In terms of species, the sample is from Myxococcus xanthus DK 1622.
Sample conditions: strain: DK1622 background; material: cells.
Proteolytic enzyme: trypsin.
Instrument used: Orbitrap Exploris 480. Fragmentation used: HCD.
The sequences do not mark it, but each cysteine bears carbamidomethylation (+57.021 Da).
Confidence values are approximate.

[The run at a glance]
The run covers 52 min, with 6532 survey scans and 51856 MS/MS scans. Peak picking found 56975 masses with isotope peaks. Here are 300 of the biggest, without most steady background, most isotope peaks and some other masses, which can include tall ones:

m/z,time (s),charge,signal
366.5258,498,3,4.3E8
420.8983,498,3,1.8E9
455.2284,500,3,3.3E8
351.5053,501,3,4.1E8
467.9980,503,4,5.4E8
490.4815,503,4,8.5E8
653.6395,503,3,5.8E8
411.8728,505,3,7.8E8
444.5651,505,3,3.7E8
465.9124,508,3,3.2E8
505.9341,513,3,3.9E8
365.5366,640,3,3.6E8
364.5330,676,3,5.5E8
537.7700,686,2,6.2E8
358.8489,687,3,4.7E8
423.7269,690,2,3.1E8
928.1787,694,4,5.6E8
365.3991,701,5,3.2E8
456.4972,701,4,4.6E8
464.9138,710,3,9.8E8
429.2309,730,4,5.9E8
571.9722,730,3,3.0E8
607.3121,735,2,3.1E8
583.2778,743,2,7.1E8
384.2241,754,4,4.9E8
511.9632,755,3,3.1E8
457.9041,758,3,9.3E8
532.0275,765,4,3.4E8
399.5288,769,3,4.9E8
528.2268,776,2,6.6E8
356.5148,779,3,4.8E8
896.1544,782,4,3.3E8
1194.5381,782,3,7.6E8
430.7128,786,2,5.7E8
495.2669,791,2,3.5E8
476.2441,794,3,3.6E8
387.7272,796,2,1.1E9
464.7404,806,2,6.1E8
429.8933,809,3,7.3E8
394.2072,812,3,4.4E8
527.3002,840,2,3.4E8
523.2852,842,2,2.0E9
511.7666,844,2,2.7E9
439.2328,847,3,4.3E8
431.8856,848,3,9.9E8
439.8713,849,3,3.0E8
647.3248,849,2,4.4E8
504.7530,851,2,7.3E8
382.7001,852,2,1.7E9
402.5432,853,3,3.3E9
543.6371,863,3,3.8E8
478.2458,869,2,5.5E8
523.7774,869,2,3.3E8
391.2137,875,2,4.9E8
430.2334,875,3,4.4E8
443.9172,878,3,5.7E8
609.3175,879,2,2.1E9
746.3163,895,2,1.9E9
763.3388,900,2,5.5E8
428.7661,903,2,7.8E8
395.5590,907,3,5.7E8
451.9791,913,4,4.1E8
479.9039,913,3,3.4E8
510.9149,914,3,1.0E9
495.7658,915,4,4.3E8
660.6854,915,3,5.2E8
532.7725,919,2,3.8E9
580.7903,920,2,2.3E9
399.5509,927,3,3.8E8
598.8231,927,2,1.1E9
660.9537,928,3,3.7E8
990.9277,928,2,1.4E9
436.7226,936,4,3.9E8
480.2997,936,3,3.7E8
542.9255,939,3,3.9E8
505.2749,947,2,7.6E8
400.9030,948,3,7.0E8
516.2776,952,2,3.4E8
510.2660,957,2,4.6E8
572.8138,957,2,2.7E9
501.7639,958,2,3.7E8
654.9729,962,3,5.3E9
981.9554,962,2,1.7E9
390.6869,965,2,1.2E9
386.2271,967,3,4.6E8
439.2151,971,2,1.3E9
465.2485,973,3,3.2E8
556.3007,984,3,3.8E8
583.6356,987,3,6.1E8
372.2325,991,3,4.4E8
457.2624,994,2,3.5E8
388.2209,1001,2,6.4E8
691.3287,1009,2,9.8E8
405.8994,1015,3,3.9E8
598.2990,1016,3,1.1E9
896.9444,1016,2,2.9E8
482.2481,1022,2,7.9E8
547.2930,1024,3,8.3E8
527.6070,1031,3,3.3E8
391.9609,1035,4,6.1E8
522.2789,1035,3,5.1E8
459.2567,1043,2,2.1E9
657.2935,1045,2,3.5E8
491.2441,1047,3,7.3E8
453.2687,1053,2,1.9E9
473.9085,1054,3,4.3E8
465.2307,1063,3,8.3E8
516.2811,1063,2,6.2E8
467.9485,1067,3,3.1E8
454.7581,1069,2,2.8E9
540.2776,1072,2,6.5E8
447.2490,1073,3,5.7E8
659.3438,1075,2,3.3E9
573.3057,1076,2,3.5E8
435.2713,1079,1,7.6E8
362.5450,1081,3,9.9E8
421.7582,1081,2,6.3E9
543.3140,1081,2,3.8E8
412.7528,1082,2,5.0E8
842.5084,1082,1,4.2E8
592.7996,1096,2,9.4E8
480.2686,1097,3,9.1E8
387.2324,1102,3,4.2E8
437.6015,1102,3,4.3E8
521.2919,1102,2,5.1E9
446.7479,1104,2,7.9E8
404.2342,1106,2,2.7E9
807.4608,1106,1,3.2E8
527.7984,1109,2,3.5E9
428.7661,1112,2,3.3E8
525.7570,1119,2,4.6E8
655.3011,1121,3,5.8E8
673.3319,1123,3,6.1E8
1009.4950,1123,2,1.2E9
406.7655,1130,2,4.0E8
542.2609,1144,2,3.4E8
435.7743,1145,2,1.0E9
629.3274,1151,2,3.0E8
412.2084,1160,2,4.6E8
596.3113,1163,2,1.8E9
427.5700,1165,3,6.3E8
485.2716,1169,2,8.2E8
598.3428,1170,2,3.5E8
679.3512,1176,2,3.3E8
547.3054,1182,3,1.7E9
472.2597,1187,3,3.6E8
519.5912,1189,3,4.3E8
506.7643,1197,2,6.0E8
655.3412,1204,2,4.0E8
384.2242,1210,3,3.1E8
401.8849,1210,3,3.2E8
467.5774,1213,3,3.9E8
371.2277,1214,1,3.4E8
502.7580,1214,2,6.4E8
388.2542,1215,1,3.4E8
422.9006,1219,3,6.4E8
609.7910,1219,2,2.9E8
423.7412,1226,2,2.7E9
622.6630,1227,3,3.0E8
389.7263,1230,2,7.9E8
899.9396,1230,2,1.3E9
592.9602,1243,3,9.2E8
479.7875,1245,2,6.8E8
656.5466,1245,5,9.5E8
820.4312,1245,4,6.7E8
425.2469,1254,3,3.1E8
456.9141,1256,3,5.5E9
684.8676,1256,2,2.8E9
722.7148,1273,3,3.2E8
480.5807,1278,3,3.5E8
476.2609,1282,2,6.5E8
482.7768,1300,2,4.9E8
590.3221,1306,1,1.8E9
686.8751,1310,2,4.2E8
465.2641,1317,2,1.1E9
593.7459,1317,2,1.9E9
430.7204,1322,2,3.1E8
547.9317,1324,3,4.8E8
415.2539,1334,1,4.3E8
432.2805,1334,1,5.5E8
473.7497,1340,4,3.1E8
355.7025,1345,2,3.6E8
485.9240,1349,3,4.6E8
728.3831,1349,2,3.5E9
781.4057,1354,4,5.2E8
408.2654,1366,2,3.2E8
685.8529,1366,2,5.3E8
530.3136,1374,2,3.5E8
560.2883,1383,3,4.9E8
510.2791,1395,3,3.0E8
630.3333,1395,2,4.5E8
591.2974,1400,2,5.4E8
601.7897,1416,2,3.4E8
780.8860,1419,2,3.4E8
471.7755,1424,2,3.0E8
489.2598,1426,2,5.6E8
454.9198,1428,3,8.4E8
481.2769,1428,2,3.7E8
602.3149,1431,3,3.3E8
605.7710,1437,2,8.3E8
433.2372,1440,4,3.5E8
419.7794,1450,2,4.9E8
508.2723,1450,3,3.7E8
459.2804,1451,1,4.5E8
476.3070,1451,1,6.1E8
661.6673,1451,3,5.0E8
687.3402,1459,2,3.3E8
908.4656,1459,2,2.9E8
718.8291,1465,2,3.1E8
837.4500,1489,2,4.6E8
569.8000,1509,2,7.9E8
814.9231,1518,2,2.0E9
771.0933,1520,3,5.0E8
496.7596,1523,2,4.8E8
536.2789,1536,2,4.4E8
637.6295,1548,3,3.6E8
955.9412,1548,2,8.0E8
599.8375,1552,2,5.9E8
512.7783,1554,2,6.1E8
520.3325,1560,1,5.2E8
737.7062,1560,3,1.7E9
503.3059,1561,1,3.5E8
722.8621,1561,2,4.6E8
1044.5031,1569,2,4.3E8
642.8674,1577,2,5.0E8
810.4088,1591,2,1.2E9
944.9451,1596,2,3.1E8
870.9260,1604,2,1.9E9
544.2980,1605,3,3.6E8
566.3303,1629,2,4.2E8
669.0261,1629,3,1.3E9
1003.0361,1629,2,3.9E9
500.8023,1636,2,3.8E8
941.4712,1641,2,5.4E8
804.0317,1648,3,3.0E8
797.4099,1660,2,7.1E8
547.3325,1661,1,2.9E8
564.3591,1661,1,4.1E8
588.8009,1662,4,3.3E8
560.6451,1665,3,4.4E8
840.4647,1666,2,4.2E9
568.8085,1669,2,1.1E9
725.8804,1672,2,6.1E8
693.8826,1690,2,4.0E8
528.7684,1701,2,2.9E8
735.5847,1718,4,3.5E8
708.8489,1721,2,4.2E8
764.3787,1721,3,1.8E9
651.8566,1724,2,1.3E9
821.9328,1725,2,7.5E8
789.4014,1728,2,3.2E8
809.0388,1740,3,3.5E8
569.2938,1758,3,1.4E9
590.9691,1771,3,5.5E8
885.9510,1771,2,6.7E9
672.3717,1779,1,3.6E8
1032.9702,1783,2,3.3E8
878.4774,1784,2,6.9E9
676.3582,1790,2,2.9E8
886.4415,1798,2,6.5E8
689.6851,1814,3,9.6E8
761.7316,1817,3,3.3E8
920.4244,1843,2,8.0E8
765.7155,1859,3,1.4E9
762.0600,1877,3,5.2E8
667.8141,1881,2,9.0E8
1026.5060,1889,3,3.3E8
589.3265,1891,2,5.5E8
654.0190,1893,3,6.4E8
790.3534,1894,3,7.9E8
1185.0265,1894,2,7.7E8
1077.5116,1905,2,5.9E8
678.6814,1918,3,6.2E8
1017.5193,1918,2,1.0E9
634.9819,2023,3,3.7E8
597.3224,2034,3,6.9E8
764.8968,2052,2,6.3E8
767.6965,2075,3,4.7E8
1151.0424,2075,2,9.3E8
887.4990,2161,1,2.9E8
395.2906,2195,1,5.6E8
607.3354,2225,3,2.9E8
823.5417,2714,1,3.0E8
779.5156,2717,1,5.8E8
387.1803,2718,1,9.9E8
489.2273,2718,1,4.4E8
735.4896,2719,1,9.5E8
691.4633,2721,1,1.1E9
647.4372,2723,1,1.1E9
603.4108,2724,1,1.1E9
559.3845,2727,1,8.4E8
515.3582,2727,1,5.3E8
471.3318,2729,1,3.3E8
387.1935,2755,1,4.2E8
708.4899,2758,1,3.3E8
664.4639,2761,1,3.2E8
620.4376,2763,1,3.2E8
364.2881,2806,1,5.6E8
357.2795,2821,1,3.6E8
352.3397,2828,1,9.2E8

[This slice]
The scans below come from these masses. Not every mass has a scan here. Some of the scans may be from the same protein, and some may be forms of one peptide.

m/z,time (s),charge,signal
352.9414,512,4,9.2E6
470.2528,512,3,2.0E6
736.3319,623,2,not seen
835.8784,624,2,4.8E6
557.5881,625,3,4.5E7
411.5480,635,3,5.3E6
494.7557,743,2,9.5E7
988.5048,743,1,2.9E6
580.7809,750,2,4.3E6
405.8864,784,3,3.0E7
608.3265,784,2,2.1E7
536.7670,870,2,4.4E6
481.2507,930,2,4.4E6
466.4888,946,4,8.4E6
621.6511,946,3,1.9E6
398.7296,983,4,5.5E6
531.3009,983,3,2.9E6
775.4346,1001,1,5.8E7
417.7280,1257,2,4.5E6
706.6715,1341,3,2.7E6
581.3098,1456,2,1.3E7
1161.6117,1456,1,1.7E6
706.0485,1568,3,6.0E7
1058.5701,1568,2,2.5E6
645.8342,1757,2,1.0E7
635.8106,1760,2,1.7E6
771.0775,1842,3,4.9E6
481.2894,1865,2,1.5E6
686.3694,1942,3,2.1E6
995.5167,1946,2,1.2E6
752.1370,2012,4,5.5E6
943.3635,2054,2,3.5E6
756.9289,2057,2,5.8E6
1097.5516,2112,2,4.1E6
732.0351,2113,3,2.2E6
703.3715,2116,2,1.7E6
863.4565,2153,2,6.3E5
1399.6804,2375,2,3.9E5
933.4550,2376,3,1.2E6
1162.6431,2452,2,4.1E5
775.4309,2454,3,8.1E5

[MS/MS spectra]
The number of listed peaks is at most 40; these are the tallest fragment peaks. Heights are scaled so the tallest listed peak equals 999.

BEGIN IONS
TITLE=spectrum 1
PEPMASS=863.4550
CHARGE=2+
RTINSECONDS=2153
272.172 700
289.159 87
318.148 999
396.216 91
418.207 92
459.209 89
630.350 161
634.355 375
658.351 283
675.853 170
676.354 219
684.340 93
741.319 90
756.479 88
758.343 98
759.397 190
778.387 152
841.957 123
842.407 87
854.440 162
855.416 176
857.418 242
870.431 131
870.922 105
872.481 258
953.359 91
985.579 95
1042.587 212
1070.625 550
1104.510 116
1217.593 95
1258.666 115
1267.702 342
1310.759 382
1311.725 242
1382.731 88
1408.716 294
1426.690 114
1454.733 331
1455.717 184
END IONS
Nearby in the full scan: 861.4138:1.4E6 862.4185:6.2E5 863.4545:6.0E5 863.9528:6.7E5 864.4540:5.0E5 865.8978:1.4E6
Fragment ions: 634.355 [y11^2+] | 1267.702 [y11] | 872.481 [y7] | 1042.587 [y9] | 759.397 [y6] | 854.440 [b8] | 630.350 [y5] | 985.579 [y8] | 418.207 [y3] | 459.209 [b4] | 1382.731 [y12] | 289.159 [y2]
Candidate sequences:
1. LTEDPQGLLEVLENR [99%]
Protein: Permease (MXAN_1604, Q1DBW7)

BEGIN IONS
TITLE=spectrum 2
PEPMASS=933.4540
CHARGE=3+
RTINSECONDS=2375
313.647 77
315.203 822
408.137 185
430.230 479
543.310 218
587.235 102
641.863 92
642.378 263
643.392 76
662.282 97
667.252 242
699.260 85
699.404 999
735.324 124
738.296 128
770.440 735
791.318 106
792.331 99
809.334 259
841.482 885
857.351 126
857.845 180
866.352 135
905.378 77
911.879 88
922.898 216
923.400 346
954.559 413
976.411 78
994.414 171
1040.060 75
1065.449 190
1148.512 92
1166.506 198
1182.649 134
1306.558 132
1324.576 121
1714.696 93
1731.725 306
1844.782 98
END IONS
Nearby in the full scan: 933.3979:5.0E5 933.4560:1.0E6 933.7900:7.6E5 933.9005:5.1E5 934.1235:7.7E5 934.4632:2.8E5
Fragment ions: 699.404 [y7] | 841.482 [y9] | 315.203 [y3] | 770.440 [y8] | 430.230 [y4] | 954.559 [y10] | 923.400 [b9] | 1731.725 [b17] | 642.378 [y6] | 809.334 [b8] | 543.310 [y5] | 1166.506 [b12] | 1065.449 [b11] | 408.137 [int(YED)] | 994.414 [b10] | 1306.558 [b14-18] | 1324.576 [b14] | 587.235 [b6-18] | 1844.782 [b18] | 662.282 [b7] | 1714.696 [b17-17] | 1148.512 [b12-18] | 976.411 [b10-18] | 905.378 [b9-18]
Candidate sequences:
1. ESSGPFGFNAATGTYEDLLAAGVIDPAK [99%]
Protein: Chaperonin GroEL 2 (groEL2, Q1D2S1)

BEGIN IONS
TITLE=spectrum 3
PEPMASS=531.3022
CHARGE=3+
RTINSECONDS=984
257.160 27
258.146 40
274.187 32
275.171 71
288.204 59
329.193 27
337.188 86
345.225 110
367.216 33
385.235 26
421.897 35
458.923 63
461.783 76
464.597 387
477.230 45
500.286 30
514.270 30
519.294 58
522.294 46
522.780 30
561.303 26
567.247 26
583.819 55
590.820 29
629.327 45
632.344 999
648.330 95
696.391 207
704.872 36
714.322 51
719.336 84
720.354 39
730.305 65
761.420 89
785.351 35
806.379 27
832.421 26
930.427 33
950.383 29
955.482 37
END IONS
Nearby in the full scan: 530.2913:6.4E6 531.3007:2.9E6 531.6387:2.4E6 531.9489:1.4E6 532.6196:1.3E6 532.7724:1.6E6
Fragment ions: 464.597 [y13^3+] | 696.391 [y13^2+] | 461.783 [y9^2+] | 519.294 [y10^2+] | 583.819 [y11^2+] | 421.897 [y12^3+] | 329.193 [y3]
Candidate sequences:
1. TVKPEDVLGAPRPGR [90%]
Protein: Ribonuclease Z (rnz, Q1DEJ2)

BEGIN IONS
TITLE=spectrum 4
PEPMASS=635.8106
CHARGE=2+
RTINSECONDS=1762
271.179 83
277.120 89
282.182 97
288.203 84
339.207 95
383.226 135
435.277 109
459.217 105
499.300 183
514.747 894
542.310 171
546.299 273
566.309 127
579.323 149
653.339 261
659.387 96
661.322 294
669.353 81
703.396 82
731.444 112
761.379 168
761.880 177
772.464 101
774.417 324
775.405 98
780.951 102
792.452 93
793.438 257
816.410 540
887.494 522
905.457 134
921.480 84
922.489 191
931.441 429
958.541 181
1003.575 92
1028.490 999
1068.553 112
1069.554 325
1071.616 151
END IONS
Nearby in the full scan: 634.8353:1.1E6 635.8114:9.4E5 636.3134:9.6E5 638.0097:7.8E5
Fragment ions: 1028.490 [y8] | 514.747 [y8^2+] | 816.410 [y6] | 931.441 [y7] | 653.339 [y5] | 566.309 [y4] | 288.203 [y2] | 271.179 [y2-17]
Candidate sequences:
1. LEPDYSFMLR [99%]
Protein: Sulfite reductase [NADPH] hemoprotein beta-component (cysI, Q1D9W9)
Looks chimeric with: TPLALIDAAASAR/2 at m/z 635.36, with 546.299 [y6] | 774.417 [y8] | 887.494 [y9] | 1071.616 [y11]

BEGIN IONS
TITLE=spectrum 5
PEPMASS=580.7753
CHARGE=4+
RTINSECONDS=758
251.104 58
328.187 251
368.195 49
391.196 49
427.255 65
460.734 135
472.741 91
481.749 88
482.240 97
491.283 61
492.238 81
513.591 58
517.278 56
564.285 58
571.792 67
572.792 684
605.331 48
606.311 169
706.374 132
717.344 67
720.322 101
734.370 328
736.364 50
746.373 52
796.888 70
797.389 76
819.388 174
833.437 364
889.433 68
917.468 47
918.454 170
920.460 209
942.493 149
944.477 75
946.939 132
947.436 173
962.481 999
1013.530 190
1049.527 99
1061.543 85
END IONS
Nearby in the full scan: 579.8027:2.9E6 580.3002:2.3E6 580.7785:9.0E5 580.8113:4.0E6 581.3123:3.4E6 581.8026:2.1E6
Fragment ions: 947.436 [y18^2+ isotope] | 946.939 [y18^2+] | 797.389 [y14^2+ isotope] | 796.888 [y14^2+] | 889.433 [y17^2+] | 746.373 [y13^2+]
Candidate sequences:
1. GDVGVDGGATEETKDEAEVEKGK [60%]
Protein: Uncharacterized protein (MXAN_3132, Q1D7N8), if the peptide is right

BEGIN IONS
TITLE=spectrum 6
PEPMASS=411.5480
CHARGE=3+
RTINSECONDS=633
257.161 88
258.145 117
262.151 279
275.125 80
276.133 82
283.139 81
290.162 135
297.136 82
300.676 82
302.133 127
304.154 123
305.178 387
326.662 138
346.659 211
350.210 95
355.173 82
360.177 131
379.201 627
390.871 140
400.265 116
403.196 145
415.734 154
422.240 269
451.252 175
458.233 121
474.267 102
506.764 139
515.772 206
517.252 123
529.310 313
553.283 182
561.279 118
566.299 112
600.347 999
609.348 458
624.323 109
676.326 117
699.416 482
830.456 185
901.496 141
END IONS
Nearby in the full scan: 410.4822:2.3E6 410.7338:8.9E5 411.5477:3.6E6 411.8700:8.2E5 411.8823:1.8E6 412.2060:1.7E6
Fragment ions: 600.347 [y5] | 699.416 [y6] | 529.310 [y4] | 515.772 [y9^2+] | 830.456 [y7] | 451.252 [y8^2+] | 415.734 [y7^2+] | 901.496 [y8] | 506.764 [y9-18^2+] | 302.133 [int(TEA)] | 304.154 [a3] | 400.265 [y3] | 566.299 [y10^2+] | 350.210 [y6^2+] | 300.676 [y5^2+]
Candidate sequences:
1. TTEAMVAERPK [99%]
Protein: Chaperonin GroEL 2 (groEL2, Q1D2S1) (or a close relative)

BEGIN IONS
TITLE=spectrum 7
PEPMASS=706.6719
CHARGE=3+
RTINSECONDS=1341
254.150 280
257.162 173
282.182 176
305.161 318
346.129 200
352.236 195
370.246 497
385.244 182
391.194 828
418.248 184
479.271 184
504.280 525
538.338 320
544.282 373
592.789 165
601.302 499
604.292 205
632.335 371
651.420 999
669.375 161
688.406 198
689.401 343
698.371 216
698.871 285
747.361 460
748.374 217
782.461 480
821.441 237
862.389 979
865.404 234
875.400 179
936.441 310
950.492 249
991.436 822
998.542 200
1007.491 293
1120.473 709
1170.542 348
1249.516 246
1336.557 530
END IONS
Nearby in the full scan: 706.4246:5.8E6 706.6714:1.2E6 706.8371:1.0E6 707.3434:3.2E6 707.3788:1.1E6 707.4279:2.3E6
Fragment ions: 651.420 [b7] | 862.389 [y7] | 391.194 [y3] | 991.436 [y8] | 1120.473 [y9] | 1336.557 [y11] | 504.280 [y4] | 370.246 [b4] | 782.461 [b8] | 747.361 [y6] | 632.335 [y5] | 538.338 [b6] | 1249.516 [y10] | 998.542 [b10] | 352.236 [b4-18] | 282.182 [int(LPA)] | 257.162 [b3]
Candidate sequences:
1. AGKLPALMSEEEDDQLSER [99%]
Protein: Uncharacterized protein (MXAN_3132, Q1D7N8)

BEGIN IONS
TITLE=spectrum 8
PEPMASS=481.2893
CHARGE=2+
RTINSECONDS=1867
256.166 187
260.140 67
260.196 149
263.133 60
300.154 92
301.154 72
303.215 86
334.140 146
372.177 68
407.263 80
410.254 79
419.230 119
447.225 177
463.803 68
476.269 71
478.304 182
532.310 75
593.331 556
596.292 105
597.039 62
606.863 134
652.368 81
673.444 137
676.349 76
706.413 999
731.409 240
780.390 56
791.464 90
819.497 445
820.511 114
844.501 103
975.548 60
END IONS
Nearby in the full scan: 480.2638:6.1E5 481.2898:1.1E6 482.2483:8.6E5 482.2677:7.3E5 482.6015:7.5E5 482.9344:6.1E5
Fragment ions: 706.413 [y6] | 593.331 [y5] | 819.497 [y7] | 256.166 [b3] | 478.304 [y4] | 447.225 [int(LDAF)] | 260.196 [y2] | 334.140 [int(DAF)] | 300.154 [int(LDA)] | 407.263 [y3] | 410.254 [y7^2+]
Candidate sequences:
1. AAILDAFIK [99%]
Protein: PilZ domain-containing protein (MXAN_2604, Q1D950)

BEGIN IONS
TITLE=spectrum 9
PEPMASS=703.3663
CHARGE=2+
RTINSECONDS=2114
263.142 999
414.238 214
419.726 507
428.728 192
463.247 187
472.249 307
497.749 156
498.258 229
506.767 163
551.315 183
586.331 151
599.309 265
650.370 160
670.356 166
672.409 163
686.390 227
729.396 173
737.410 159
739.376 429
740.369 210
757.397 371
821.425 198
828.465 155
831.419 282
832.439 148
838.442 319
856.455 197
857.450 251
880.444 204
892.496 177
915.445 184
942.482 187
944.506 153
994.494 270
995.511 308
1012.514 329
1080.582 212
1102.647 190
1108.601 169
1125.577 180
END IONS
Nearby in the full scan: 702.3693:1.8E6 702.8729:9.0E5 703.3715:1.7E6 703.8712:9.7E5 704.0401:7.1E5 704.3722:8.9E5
Fragment ions: 263.142 [y2] | 739.376 [b8-18] | 757.397 [b8] | 1012.514 [b11-18] | 838.442 [b9-18] | 599.309 [b6] | 414.238 [b4] | 740.369 [b8-17] | 856.455 [b9] | 1125.577 [b12-18] | 729.396 [a8] | 670.356 [b7] | 828.465 [a9]
Candidate sequences:
1. TALQNAASVSSLML [80%]
Protein: Chaperonin GroEL 2 (groEL2, Q1D2S1), if the peptide is right

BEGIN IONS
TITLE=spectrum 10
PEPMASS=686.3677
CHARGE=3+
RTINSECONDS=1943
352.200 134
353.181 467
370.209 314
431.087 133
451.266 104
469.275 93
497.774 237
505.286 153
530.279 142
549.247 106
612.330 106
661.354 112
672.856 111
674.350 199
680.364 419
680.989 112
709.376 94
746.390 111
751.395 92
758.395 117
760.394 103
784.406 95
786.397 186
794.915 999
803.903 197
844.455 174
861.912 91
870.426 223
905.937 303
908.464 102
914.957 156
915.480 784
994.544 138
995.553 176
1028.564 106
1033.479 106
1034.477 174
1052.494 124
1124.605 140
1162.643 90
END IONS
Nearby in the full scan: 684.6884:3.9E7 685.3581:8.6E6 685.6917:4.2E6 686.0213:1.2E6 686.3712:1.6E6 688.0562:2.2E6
Fragment ions: 794.915 [y13^2+] | 915.480 [b8] | 353.181 [b3-17] | 680.364 [precursor-18^3+] | 370.209 [b3] | 674.350 [int(PFTTNL)] | 786.397 [y13-17^2+] | 844.455 [y14^2+] | 1124.605 [b10-18] | 352.200 [b3-18] | 746.390 [y12^2+] | 672.856 [y11^2+] | 1028.564 [y8] | 451.266 [b4-18] | 469.275 [b4]
Candidate sequences:
1. QLQVPFTTNLPHPVYFR [90%]
Protein: Transcriptional regulator, AraC family (MXAN_2216, Q1DA86)

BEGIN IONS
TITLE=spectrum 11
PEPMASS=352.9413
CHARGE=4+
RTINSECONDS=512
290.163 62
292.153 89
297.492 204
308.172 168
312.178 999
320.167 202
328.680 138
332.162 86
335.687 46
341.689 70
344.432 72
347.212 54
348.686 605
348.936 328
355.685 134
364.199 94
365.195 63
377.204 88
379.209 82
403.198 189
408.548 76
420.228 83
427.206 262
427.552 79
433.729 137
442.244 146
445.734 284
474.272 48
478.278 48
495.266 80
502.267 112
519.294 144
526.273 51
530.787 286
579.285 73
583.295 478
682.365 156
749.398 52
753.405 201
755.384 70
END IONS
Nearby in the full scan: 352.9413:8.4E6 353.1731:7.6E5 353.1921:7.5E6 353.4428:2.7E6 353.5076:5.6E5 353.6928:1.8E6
Fragment ions: 312.178 [y2] | 348.686 [precursor-17^4+] | 583.295 [y5] | 348.936 [precursor-17^4+ isotope] | 530.787 [y10^2+] | 445.734 [y8^2+] | 427.206 [y3] | 297.492 [y8^3+] | 320.167 [b6-17^2+] | 753.405 [y7] | 403.198 [b4-17] | 308.172 [int(AVH)] | 682.365 [y6] | 442.244 [b9^2+] | 519.294 [b5] | 328.680 [b6^2+] | 433.729 [b9-17^2+] | 355.685 [b7-17^2+] | 502.267 [b5-17] | 364.199 [b7^2+] | 292.153 [y5^2+] | 377.204 [y7^2+] | 332.162 [b3-17] | 420.228 [b4] | 379.209 [int(AVHA)] | 495.266 [y9^2+] | 427.552 [y12^3+] | 408.548 [y11^3+] | 341.689 [y6^2+] | 365.195 [int(HAVG)] | 526.273 [y4]
Candidate sequences:
1. KGYAVHAVGVDHR [99%]
Protein: Ribonuclease Z (rnz, Q1DEJ2)

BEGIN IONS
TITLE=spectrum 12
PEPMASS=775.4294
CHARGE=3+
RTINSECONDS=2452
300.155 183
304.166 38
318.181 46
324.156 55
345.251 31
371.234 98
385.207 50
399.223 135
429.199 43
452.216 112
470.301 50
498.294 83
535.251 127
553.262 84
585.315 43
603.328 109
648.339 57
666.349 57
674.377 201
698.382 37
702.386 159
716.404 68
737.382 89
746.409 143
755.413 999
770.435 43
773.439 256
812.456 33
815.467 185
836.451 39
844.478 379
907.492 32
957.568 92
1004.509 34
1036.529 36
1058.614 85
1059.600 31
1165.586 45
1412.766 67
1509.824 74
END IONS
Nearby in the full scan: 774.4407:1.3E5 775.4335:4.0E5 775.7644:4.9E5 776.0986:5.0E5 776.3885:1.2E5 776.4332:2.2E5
Fragment ions: 755.413 [y14^2+] | 844.478 [y8] | 773.439 [y7] | 674.377 [y6] | 815.467 [b8] | 300.155 [b3] | 702.386 [b7] | 746.409 [y14-18^2+] | 399.223 [b4] | 452.216 [int(PPEQ)] | 603.328 [y5] | 957.568 [y9] | 1058.614 [y10] | 553.262 [int(PPEQT)] | 498.294 [b5] | 1509.824 [y14] | 1412.766 [y13] | 666.349 [int(PPEQTL)] | 324.156 [int(PPE)] | 385.207 [int(ADVV)] | 470.301 [a5] | 318.181 [int(GFI)] | 585.315 [y5-18] | 429.199 [int(VAEE)] | 304.166 [int(VGF)] | 698.382 [y13-17^2+] | 345.251 [y3]
Candidate sequences:
1. LADVVGFIPPEQTLAVAEEVVK [99%]
Protein: Sulfite reductase [NADPH] hemoprotein beta-component (cysI, Q1D9W9)

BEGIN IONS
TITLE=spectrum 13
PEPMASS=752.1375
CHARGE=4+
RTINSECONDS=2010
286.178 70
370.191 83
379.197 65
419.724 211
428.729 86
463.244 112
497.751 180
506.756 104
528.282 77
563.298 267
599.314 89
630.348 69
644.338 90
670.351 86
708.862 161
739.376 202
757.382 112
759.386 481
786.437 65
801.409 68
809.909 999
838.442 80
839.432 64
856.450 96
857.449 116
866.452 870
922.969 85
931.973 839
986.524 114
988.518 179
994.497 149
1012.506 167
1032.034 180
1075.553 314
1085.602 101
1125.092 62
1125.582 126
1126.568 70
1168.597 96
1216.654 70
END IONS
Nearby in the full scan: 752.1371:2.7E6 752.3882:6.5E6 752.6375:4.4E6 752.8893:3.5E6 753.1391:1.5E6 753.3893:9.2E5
Fragment ions: 809.909 [y14^2+] | 866.452 [y15^2+] | 931.973 [y16^2+] | 759.386 [y13^2+] | 1075.553 [y19^2+] | 739.376 [b8-18] | 1032.034 [y18^2+] | 988.518 [y17^2+] | 1012.506 [b11-18] | 708.862 [y12^2+] | 1125.582 [b12-18] | 857.449 [y15-18^2+] | 986.524 [y8] | 757.382 [b8] | 1085.602 [y9] | 856.450 [b9] | 1168.597 [y21^2+] | 644.338 [y11^2+] | 599.314 [b6] | 670.351 [b7] | 922.969 [y16-18^2+] | 838.442 [b9-18] | 528.282 [b5] | 1126.568 [b12-17] | 1216.654 [y10] | 286.178 [b3] | 630.348 [y5] | 801.409 [y14-17^2+] | 786.437 [y6] | 839.432 [b9-17] | 1125.092 [y20^2+]
Candidate sequences:
1. TALQNAASVSSLMLTTEAMVAERPKEEK [99%]
Protein: Chaperonin GroEL 2 (groEL2, Q1D2S1)

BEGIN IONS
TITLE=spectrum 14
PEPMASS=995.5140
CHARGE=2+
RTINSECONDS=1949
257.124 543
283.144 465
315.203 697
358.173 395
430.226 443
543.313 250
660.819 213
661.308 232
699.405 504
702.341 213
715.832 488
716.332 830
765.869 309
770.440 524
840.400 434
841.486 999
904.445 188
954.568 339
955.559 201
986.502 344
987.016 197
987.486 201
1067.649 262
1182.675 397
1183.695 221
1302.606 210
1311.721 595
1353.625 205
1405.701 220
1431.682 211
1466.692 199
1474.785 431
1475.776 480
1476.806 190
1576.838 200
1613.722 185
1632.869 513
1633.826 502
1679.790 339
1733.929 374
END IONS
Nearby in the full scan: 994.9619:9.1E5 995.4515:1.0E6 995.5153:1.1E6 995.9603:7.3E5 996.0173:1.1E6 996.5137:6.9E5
Against scan 2, this peptide measures about 808.33 Da lighter. Recurring here: that scan's y3, y4, y5, y7, y8, y9 and y10. Shifted by that mass: that scan's b11 to 257.124 (b3 here), b12 to 358.173 (b4 here).
Fragment ions: 841.486 [y9] | 315.203 [y3] | 1311.721 [y13] | 257.124 [b3] | 770.440 [y8] | 1632.869 [y16] | 699.405 [y7] | 1475.776 [y14 isotope] | 430.226 [y4] | 1474.785 [y14] | 1182.675 [y12] | 358.173 [b4] | 1733.929 [y17] | 986.502 [precursor-18^2+] | 954.568 [y10] | 1067.649 [y11] | 543.313 [y5] | 987.016 [precursor-17^2+]
Candidate sequences:
1. NAATGTYEDLLAAGVIDPAK [99%]
Protein: Chaperonin GroEL 2 (groEL2, Q1D2S1)

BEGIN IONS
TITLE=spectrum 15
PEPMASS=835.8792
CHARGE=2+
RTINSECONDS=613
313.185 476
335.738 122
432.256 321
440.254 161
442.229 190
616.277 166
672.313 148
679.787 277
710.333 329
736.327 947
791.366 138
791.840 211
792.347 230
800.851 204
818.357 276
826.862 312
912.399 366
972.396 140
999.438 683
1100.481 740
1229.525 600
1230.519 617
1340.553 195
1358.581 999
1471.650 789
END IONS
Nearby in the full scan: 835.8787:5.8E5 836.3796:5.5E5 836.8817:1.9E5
Fragment ions: 1358.581 [y11] | 736.327 [y12^2+] | 1471.650 [y12] | 1100.481 [y9] | 999.438 [y8] | 1230.519 [y10 isotope] | 1229.525 [y10] | 313.185 [b3] | 912.399 [y7] | 432.256 [y3] | 826.862 [precursor-18^2+] | 679.787 [y11^2+] | 792.347 [y13-17^2+ isotope] | 791.840 [y13-17^2+] | 1340.553 [y11-18] | 442.229 [b4] | 672.313 [b6]
Candidate sequences:
1. AQIEETSSDYDREK [99%]
Protein: Chaperonin GroEL 2 (groEL2, Q1D2S1)

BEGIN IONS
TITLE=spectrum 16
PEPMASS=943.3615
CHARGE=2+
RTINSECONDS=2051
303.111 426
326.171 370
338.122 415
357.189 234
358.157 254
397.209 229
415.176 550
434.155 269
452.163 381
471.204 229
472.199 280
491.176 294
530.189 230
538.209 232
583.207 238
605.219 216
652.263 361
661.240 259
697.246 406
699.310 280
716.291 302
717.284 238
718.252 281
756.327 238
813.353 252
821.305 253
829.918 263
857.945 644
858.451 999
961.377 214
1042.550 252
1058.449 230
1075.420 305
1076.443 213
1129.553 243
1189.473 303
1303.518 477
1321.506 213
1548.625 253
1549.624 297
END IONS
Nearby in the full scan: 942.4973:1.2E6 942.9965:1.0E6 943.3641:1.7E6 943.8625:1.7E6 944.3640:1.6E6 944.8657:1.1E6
Fragment ions: 1303.518 [b16] | 303.111 [int(GGGM)] | 338.122 [y3] | 697.246 [y8] | 452.163 [y5] | 326.171 [b3] | 1189.473 [b14] | 1549.624 [b19 isotope] | 699.310 [b8] | 1548.625 [b19] | 813.353 [b10] | 583.207 [y6] | 756.327 [b9] | 1058.449 [b13] | 397.209 [b4] | 471.204 [int(PAGGGM)]
Candidate sequences:
1. DLPAGGGMGGMGGMGGMGGMGM [90%]
Protein: Chaperonin GroEL 2 (groEL2, Q1D2S1)

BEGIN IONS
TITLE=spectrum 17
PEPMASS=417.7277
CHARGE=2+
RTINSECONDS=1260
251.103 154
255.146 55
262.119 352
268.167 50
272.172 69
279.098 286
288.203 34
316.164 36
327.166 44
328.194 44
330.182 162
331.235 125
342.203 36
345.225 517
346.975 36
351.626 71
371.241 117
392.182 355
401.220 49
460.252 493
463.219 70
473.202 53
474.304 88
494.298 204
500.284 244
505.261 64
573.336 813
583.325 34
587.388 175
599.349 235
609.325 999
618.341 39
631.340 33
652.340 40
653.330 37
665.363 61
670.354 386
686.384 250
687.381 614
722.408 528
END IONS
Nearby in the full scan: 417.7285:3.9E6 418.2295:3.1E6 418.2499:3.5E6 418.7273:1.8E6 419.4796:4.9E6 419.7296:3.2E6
Fragment ions: 573.336 [y5] | 687.381 [y6] | 345.225 [y3] | 460.252 [y4] | 670.354 [y6-17] | 262.119 [b2] | 473.202 [b4-17] | 328.194 [y3-17]
Candidate sequences:
1. FNLDVAR [95%]
Protein: Ribonuclease Z (rnz, Q1DEJ2)
Looks chimeric with: LIDYLAK/2 at m/z 418.25, with 331.235 [y3] | 342.203 [b3] | 494.298 [y4] | 609.325 [y5] | 722.408 [y6]

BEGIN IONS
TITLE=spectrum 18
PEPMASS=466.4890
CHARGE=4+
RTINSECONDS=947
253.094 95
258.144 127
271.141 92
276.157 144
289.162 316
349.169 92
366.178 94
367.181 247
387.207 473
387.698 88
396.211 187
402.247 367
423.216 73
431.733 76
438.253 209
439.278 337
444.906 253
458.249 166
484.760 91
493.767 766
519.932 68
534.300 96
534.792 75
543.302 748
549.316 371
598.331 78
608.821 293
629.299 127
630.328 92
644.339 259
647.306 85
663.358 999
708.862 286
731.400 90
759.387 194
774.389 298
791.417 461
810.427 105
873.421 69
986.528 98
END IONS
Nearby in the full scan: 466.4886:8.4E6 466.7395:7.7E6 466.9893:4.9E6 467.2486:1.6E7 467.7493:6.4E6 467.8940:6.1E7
Against scan 13, the neutral mass is about 1142.59 Da lighter. Shared peaks include scan 13's y8, y11^2+, y12^2+ and y13^2+.
Fragment ions: 493.767 [y8^2+] | 543.302 [y9^2+] | 608.821 [y10^2+] | 708.862 [y12^2+] | 644.339 [y11^2+] | 759.387 [y13^2+] | 458.249 [y7^2+] | 276.157 [y2] | 629.299 [b6-18] | 258.144 [y2-18] | 986.528 [y8] | 534.300 [y9-18^2+] | 484.760 [y8-18^2+] | 647.306 [b6] | 534.792 [y9-17^2+]
Candidate sequences:
1. MLTTEAMVAERPKEEK [99%]
Protein: Chaperonin GroEL 2 (groEL2, Q1D2S1)

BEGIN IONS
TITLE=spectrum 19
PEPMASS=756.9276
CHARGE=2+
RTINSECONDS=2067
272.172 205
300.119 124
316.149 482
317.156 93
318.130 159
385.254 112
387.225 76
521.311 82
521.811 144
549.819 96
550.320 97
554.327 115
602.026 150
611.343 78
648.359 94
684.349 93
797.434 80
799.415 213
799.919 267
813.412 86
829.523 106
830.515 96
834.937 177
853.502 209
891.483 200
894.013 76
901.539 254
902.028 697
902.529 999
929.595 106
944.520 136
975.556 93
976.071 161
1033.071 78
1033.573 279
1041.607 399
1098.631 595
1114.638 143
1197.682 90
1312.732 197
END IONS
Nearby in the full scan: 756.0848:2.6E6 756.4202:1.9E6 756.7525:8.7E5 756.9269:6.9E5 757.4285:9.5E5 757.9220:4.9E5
Fragment ions: 1098.631 [y10] | 316.149 [b3] | 1041.607 [y9] | 272.172 [y2] | 1312.732 [y12] | 385.254 [y3] | 550.320 [y10^2+ isotope] | 549.819 [y10^2+] | 648.359 [y12-17^2+] | 1197.682 [y11] | 521.311 [y9^2+]
Candidate sequences:
1. TVDVGPGEFIIIPR [90%]
Protein: Cupin type-2 domain-containing protein (MXAN_0062, Q1DG78)

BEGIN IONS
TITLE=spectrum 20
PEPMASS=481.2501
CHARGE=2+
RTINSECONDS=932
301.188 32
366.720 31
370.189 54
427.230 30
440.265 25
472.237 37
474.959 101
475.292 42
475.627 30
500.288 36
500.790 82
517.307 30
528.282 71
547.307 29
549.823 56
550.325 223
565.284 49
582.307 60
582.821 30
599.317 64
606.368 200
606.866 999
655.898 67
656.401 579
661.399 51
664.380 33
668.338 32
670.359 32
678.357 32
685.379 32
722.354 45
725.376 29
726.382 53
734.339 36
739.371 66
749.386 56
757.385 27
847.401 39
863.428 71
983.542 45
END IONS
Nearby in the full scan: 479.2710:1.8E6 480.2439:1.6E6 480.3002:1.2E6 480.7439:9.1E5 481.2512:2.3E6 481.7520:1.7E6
Against scan 13, this peptide measures about 2044.04 Da lighter. Recurring here: scan 13's b5, b6, b7 and b8.
Fragment ions: 528.282 [b5] | 739.371 [b8-18] | 599.317 [b6] | 472.237 [precursor-18^2+] | 670.359 [b7] | 757.385 [b8]
Candidate sequences:
1. TALQNAASVS [75%]
Protein: Chaperonin GroEL 2 (groEL2, Q1D2S1), if the peptide is right

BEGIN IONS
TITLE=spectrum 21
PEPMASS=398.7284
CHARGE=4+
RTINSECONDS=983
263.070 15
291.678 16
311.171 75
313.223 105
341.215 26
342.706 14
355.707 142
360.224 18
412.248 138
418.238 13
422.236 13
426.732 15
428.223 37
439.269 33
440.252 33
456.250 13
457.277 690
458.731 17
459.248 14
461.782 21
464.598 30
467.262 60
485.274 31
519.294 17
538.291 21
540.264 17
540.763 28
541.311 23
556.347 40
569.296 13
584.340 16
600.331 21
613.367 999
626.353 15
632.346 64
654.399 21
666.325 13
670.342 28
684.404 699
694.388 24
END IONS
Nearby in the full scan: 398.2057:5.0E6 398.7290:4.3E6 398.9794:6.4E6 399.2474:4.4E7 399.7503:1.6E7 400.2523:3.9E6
Same neutral mass as scan 3, at another charge and at about the same time. The peaks in common include scan 3's y9^2+, y10^2+ and y13^3+.
Fragment ions: 355.707 [y7^2+] | 412.248 [y8^2+] | 464.598 [y13^3+] | 670.342 [b6] | 461.782 [y9^2+] | 538.291 [b5-17] | 519.294 [y10^2+] | 291.678 [y5^2+]
Candidate sequences:
1. TVKPEDVLGAPRPGR [90%]
Protein: Ribonuclease Z (rnz, Q1DEJ2)

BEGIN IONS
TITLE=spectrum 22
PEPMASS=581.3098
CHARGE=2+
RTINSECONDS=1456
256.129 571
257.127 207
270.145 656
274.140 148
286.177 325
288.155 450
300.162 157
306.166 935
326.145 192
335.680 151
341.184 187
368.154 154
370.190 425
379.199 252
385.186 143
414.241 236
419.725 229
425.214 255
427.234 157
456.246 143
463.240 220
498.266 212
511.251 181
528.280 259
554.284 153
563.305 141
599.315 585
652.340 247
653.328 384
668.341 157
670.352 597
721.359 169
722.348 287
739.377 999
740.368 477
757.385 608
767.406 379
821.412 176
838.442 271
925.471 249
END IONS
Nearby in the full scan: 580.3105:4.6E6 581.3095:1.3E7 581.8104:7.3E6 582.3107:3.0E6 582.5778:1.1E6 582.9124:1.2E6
Compared with scan 13, the neutral mass is about 1843.92 Da lighter. The peaks in common include that scan's b3, b5, b6, b7 and b8.
Fragment ions: 739.377 [b8-18] | 306.166 [y3] | 757.385 [b8] | 670.352 [b7] | 599.315 [b6] | 256.129 [int(SVS-18)] | 288.155 [y3-18] | 653.328 [b7-17] | 286.177 [b3] | 838.442 [b9-18] | 528.280 [b5] | 925.471 [b10-18] | 652.340 [b7-18] | 257.127 [int(NAA)] | 511.251 [b5-17] | 427.234 [int(ALQN)] | 274.140 [int(SVS)] | 385.186 [int(QNAA)] | 563.305 [y6]
Candidate sequences:
1. TALQNAASVSSL [99%]
Protein: Chaperonin GroEL 2 (groEL2, Q1D2S1)

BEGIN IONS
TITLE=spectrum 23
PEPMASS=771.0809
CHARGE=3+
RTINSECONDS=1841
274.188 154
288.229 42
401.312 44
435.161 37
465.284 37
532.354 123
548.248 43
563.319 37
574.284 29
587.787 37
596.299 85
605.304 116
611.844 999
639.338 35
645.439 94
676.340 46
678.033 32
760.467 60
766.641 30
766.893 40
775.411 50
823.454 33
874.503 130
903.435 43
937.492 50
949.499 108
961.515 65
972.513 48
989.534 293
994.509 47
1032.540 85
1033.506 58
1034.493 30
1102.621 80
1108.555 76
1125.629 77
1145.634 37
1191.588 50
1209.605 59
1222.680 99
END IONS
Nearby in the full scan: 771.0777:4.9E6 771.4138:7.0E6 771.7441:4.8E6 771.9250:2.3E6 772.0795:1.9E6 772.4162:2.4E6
Fragment ions: -
Candidate sequences: no reliable match

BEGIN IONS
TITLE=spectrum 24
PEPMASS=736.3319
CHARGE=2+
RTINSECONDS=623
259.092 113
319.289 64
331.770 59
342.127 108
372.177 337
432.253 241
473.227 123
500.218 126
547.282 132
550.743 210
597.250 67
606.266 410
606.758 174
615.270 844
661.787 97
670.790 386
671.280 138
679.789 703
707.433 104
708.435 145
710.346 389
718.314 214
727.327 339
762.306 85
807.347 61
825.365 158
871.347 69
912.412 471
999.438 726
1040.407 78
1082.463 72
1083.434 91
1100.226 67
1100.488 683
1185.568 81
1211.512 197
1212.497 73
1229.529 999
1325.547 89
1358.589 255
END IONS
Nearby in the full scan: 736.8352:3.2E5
Against scan 15, the neutral mass is about 199.09 Da lighter. The peaks in common include that scan's y3, y7, y8, y9, y10, y11 and y11^2+. Shifted by that mass: scan 15's b6 to 473.227 (b4 here).
Fragment ions: 1229.529 [y10] | 615.270 [y10^2+] | 999.438 [y8] | 679.789 [y11^2+] | 1100.488 [y9] | 912.412 [y7] | 606.266 [y10-18^2+] | 710.346 [y5] | 670.790 [y11-18^2+] | 727.327 [precursor-18^2+] | 372.177 [b3] | 1358.589 [y11] | 432.253 [y3] | 550.743 [y9^2+] | 1211.512 [y10-18] | 606.758 [y10-17^2+] | 825.365 [y6] | 671.280 [y11-17^2+] | 547.282 [y4] | 500.218 [y8^2+] | 473.227 [b4] | 259.092 [int(EE)] | 1325.547 [b11] | 762.306 [b7] | 1040.407 [b9] | 1212.497 [y10-17] | 1082.463 [y9-18] | 807.347 [y6-18]
Candidate sequences:
1. IEETSSDYDREK [99%]
Protein: Chaperonin GroEL 2 (groEL2, Q1D2S1)

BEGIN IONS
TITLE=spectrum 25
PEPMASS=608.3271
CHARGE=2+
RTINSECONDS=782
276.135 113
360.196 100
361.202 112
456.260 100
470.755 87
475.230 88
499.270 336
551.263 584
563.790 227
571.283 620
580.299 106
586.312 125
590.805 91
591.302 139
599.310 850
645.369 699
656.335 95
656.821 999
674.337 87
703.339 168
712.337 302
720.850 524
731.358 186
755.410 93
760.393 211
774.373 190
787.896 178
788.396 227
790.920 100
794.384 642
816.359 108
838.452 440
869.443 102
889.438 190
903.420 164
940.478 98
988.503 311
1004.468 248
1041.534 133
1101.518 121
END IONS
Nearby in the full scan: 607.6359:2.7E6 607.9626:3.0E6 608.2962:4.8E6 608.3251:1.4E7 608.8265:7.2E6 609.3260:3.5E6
Fragment ions: 599.310 [precursor-18^2+] | 645.369 [y6] | 571.283 [b5] | 988.503 [y9] | 760.393 [y7] | 889.438 [y8] | 1041.534 [b10] | 869.443 [b8] | 456.260 [b4] | 940.478 [b9] | 755.410 [b7] | 470.755 [b9^2+]
Candidate sequences:
1. ARVEDALNATR [99%]
Protein: Chaperonin GroEL 2 (groEL2, Q1D2S1)

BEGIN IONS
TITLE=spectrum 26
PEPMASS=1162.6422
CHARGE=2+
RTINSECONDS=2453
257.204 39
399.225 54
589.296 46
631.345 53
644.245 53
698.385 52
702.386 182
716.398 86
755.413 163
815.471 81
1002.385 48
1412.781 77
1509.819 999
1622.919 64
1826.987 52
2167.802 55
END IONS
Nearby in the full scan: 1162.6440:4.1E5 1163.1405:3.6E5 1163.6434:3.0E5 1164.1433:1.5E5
Same neutral mass as scan 12, at another charge and at about the same time. Recurring here: scan 12's b4, b7, b8, y13, y14 and y14^2+.
Fragment ions: 1509.819 [y14] | 702.386 [b7] | 755.413 [y14^2+] | 815.471 [b8] | 1412.781 [y13] | 1622.919 [y15] | 399.225 [b4] | 698.385 [y13-17^2+] | 1826.987 [y17]
Candidate sequences:
1. LADVVGFIPPEQTLAVAEEVVK [60%]
Protein: Sulfite reductase [NADPH] hemoprotein beta-component (cysI, Q1D9W9), if the peptide is right

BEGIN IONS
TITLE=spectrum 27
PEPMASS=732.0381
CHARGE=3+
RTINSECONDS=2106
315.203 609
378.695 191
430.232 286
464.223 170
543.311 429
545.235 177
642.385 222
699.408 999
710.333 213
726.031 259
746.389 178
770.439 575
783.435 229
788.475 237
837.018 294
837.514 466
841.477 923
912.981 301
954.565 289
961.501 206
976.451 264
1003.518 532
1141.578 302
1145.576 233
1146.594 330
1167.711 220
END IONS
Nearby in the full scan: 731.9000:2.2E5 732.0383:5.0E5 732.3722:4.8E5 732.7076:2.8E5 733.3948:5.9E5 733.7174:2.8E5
Against scan 14, the neutral mass is about 204.08 Da heavier. The peaks in common include that scan's y3, y4, y5, y7, y8, y9 and y10.
Fragment ions: 699.408 [y7] | 841.477 [y9] | 315.203 [y3] | 770.439 [y8] | 543.311 [y5] | 954.565 [y10] | 430.232 [y4] | 726.031 [precursor-18^3+] | 642.385 [y6] | 545.235 [b6-17]
Candidate sequences:
1. GFNAATGTYEDLLAAGVIDPAK [90%]
Protein: Chaperonin GroEL 2 (groEL2, Q1D2S1)

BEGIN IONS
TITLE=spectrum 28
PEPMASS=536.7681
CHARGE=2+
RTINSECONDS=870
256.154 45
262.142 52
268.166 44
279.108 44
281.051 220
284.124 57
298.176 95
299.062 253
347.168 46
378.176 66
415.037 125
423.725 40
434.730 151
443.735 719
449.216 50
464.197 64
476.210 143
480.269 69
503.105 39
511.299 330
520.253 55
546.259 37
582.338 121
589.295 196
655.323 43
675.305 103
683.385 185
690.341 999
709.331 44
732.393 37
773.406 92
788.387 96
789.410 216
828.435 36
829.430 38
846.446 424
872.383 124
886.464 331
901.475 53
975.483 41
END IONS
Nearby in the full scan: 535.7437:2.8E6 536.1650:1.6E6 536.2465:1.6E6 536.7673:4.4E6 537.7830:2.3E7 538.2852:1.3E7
Fragment ions: 690.341 [y6] | 443.735 [y8^2+] | 886.464 [y8] | 789.410 [y7] | 589.295 [y5] | 434.730 [y8-18^2+] | 476.210 [y4] | 298.176 [int(PVT)] | 284.124 [b3] | 347.168 [y3]
Candidate sequences:
1. GEPVTLEDGR [99%]
Protein: Ribonuclease Z (rnz, Q1DEJ2)

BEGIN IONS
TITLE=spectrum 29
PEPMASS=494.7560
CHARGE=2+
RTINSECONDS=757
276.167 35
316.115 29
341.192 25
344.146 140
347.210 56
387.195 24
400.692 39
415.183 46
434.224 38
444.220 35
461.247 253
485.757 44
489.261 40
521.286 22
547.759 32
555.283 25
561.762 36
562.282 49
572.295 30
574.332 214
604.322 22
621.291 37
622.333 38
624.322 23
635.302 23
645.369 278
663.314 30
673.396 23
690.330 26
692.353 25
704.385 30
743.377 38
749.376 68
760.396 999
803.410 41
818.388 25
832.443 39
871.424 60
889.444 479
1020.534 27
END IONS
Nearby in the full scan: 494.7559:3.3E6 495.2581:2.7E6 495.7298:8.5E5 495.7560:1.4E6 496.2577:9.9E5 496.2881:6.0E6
Relative to scan 25, the neutral mass is about 227.14 Da lighter. Shared peaks include that scan's y6, y7 and y8. Moved by the same mass: that scan's b5 to 344.146 (b3 here).
Fragment ions: 760.396 [y7] | 889.444 [y8] | 645.369 [y6] | 461.247 [y4] | 574.332 [y5] | 344.146 [b3] | 871.424 [y8-18] | 415.183 [b4] | 485.757 [precursor-18^2+] | 743.377 [y7-17] | 444.220 [y4-17] | 276.167 [y2] | 316.115 [int(EDA)]
Candidate sequences:
1. VEDALNATR [99%]
Protein: Chaperonin GroEL 2 (groEL2, Q1D2S1)

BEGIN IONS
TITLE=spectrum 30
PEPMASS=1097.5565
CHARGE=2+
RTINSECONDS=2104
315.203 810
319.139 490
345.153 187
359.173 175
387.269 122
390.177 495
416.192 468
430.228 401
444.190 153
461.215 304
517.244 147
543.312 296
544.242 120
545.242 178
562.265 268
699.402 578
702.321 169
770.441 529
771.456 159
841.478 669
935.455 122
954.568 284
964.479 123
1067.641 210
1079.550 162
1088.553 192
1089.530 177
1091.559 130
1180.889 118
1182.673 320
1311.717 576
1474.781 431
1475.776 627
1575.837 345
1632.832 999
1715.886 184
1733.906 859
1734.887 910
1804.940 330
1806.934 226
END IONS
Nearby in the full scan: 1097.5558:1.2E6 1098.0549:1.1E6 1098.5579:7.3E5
The same neutral mass as scan 27, in a different charge state and at about the same time. Recurring here: scan 27's y3, y4, y5, y7, y8, y9 and y10.
Fragment ions: 1632.832 [y16] | 1733.906 [y17] | 315.203 [y3] | 841.478 [y9] | 1475.776 [y14 isotope] | 699.402 [y7] | 1311.717 [y13] | 770.441 [y8] | 390.177 [b4] | 319.139 [b3] | 1474.781 [y14] | 430.228 [y4] | 1575.837 [y15] | 1804.940 [y18] | 1182.673 [y12] | 461.215 [b5] | 543.312 [y5] | 954.568 [y10] | 562.265 [b6] | 1067.641 [y11] | 1088.553 [precursor-18^2+] | 1715.886 [y17-18] | 545.242 [b6-17] | 702.321 [b8-18] | 444.190 [b5-17] | 544.242 [b6-18]
Candidate sequences:
1. GFNAATGTYEDLLAAGVIDPAK [99%]
Protein: Chaperonin GroEL 2 (groEL2, Q1D2S1)

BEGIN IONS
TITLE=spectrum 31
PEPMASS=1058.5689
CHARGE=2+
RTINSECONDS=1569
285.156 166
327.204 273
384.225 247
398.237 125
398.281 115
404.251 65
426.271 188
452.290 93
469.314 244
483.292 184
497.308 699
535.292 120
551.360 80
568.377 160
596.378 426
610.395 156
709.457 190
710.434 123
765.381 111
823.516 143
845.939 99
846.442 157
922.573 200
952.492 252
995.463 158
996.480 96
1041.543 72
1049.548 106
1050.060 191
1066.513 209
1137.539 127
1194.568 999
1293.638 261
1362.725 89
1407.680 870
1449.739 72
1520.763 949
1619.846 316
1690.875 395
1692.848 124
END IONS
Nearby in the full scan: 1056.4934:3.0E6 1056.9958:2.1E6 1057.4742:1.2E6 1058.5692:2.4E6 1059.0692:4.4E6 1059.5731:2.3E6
Fragment ions: 1194.568 [y11] | 1520.763 [y14] | 1407.680 [y13] | 497.308 [b6] | 596.378 [b7] | 1690.875 [y16] | 1619.846 [y15] | 327.204 [b4] | 1293.638 [y12] | 952.492 [y19^2+] | 384.225 [int(INVG)] | 469.314 [a6] | 1066.513 [y9] | 922.573 [b10] | 1050.060 [precursor-17^2+] | 709.457 [b8] | 426.271 [b5] | 285.156 [int(GGVA)] | 995.463 [y8] | 846.442 [y16^2+ isotope] | 1137.539 [y10] | 398.237 [int(AVIN)] | 535.292 [y4] | 765.381 [y6] | 845.939 [y16^2+] | 404.251 [y3]
Candidate sequences:
1. LVGGVAVINVGAATETEMKEK [99%]
Protein: Chaperonin GroEL 2 (groEL2, Q1D2S1) (or a close relative)

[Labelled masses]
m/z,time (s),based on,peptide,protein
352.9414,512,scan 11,KGYAVHAVGVDHR,rnz
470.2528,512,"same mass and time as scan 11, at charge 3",KGYAVHAVGVDHR,rnz
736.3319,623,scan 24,IEETSSDYDREK,groEL2
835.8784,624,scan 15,AQIEETSSDYDREK,groEL2
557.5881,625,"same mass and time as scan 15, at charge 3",AQIEETSSDYDREK,groEL2
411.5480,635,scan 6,TTEAMVAERPK,groEL2 (or a close relative)
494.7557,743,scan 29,VEDALNATR,groEL2
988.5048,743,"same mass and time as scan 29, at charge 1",VEDALNATR,groEL2
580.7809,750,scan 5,GDVGVDGGATEETKDEAEVEKGK (uncertain),"Uncharacterized protein (Q1D7N8), if the peptide is right"
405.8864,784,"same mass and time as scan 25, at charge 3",ARVEDALNATR,groEL2
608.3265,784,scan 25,ARVEDALNATR,groEL2
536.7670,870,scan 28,GEPVTLEDGR,rnz
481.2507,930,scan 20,TALQNAASVS (uncertain),"groEL2, if the peptide is right"
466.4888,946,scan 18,MLTTEAMVAERPKEEK,groEL2
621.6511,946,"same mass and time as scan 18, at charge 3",MLTTEAMVAERPKEEK,groEL2
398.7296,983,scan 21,TVKPEDVLGAPRPGR,rnz
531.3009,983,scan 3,TVKPEDVLGAPRPGR,rnz
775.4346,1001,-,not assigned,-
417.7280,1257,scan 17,FNLDVAR,rnz
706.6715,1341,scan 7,AGKLPALMSEEEDDQLSER,Uncharacterized protein (Q1D7N8)
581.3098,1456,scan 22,TALQNAASVSSL,groEL2
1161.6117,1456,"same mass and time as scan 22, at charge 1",TALQNAASVSSL,groEL2
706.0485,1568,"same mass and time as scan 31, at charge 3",LVGGVAVINVGAATETEMKEK,groEL2 (or a close relative)
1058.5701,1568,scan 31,LVGGVAVINVGAATETEMKEK,groEL2 (or a close relative)
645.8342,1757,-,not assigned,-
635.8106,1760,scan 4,LEPDYSFMLR,cysI
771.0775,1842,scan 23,not assigned,-
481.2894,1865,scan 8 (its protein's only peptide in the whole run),AAILDAFIK,PilZ domain-containing protein (Q1D950) (rests on one peptide)
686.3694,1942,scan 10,QLQVPFTTNLPHPVYFR,"Transcriptional regulator, AraC family (Q1DA86)"
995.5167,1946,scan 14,NAATGTYEDLLAAGVIDPAK,groEL2
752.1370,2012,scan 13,TALQNAASVSSLMLTTEAMVAERPKEEK,groEL2
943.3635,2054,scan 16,DLPAGGGMGGMGGMGGMGGMGM,groEL2
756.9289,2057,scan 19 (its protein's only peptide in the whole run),TVDVGPGEFIIIPR,Cupin type-2 domain-containing protein (Q1DG78) (rests on one peptide)
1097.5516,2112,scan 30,GFNAATGTYEDLLAAGVIDPAK,groEL2
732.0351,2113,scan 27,GFNAATGTYEDLLAAGVIDPAK,groEL2
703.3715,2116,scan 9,TALQNAASVSSLML (uncertain),"groEL2, if the peptide is right"
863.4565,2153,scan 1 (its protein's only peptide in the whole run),LTEDPQGLLEVLENR,Permease (Q1DBW7) (rests on one peptide)
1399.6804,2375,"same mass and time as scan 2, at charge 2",ESSGPFGFNAATGTYEDLLAAGVIDPAK,groEL2
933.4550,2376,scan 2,ESSGPFGFNAATGTYEDLLAAGVIDPAK,groEL2
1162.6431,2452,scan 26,LADVVGFIPPEQTLAVAEEVVK (uncertain),"cysI, if the peptide is right"
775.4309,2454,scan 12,LADVVGFIPPEQTLAVAEEVVK,cysI

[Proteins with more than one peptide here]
- Scans 2, 6, 13, 14, 15, 16, 18, 22, 24, 25, 27, 29, 30 and 31: 13 peptides of Chaperonin GroEL 2 (groEL2, Q1D2S1). These scans cover residues 350-363, 371-391, 393-403, 469-496 and 500-549 of its 549 residues. 2 of the peptides could also come from a close relative. Scans 9 and 20 may belong here too.
- Scans 3, 11, 17, 21 and 28: 4 peptides of Ribonuclease Z (rnz, Q1DEJ2). These scans cover residues 128-140, 157-163 and 179-203 of its 307 residues.
- Scans 4 and 12: 2 peptides of Sulfite reductase [NADPH] hemoprotein beta-component (cysI, Q1D9W9). These scans cover residues 67-76 and 262-283 of its 562 residues. Scan 26 may belong here too.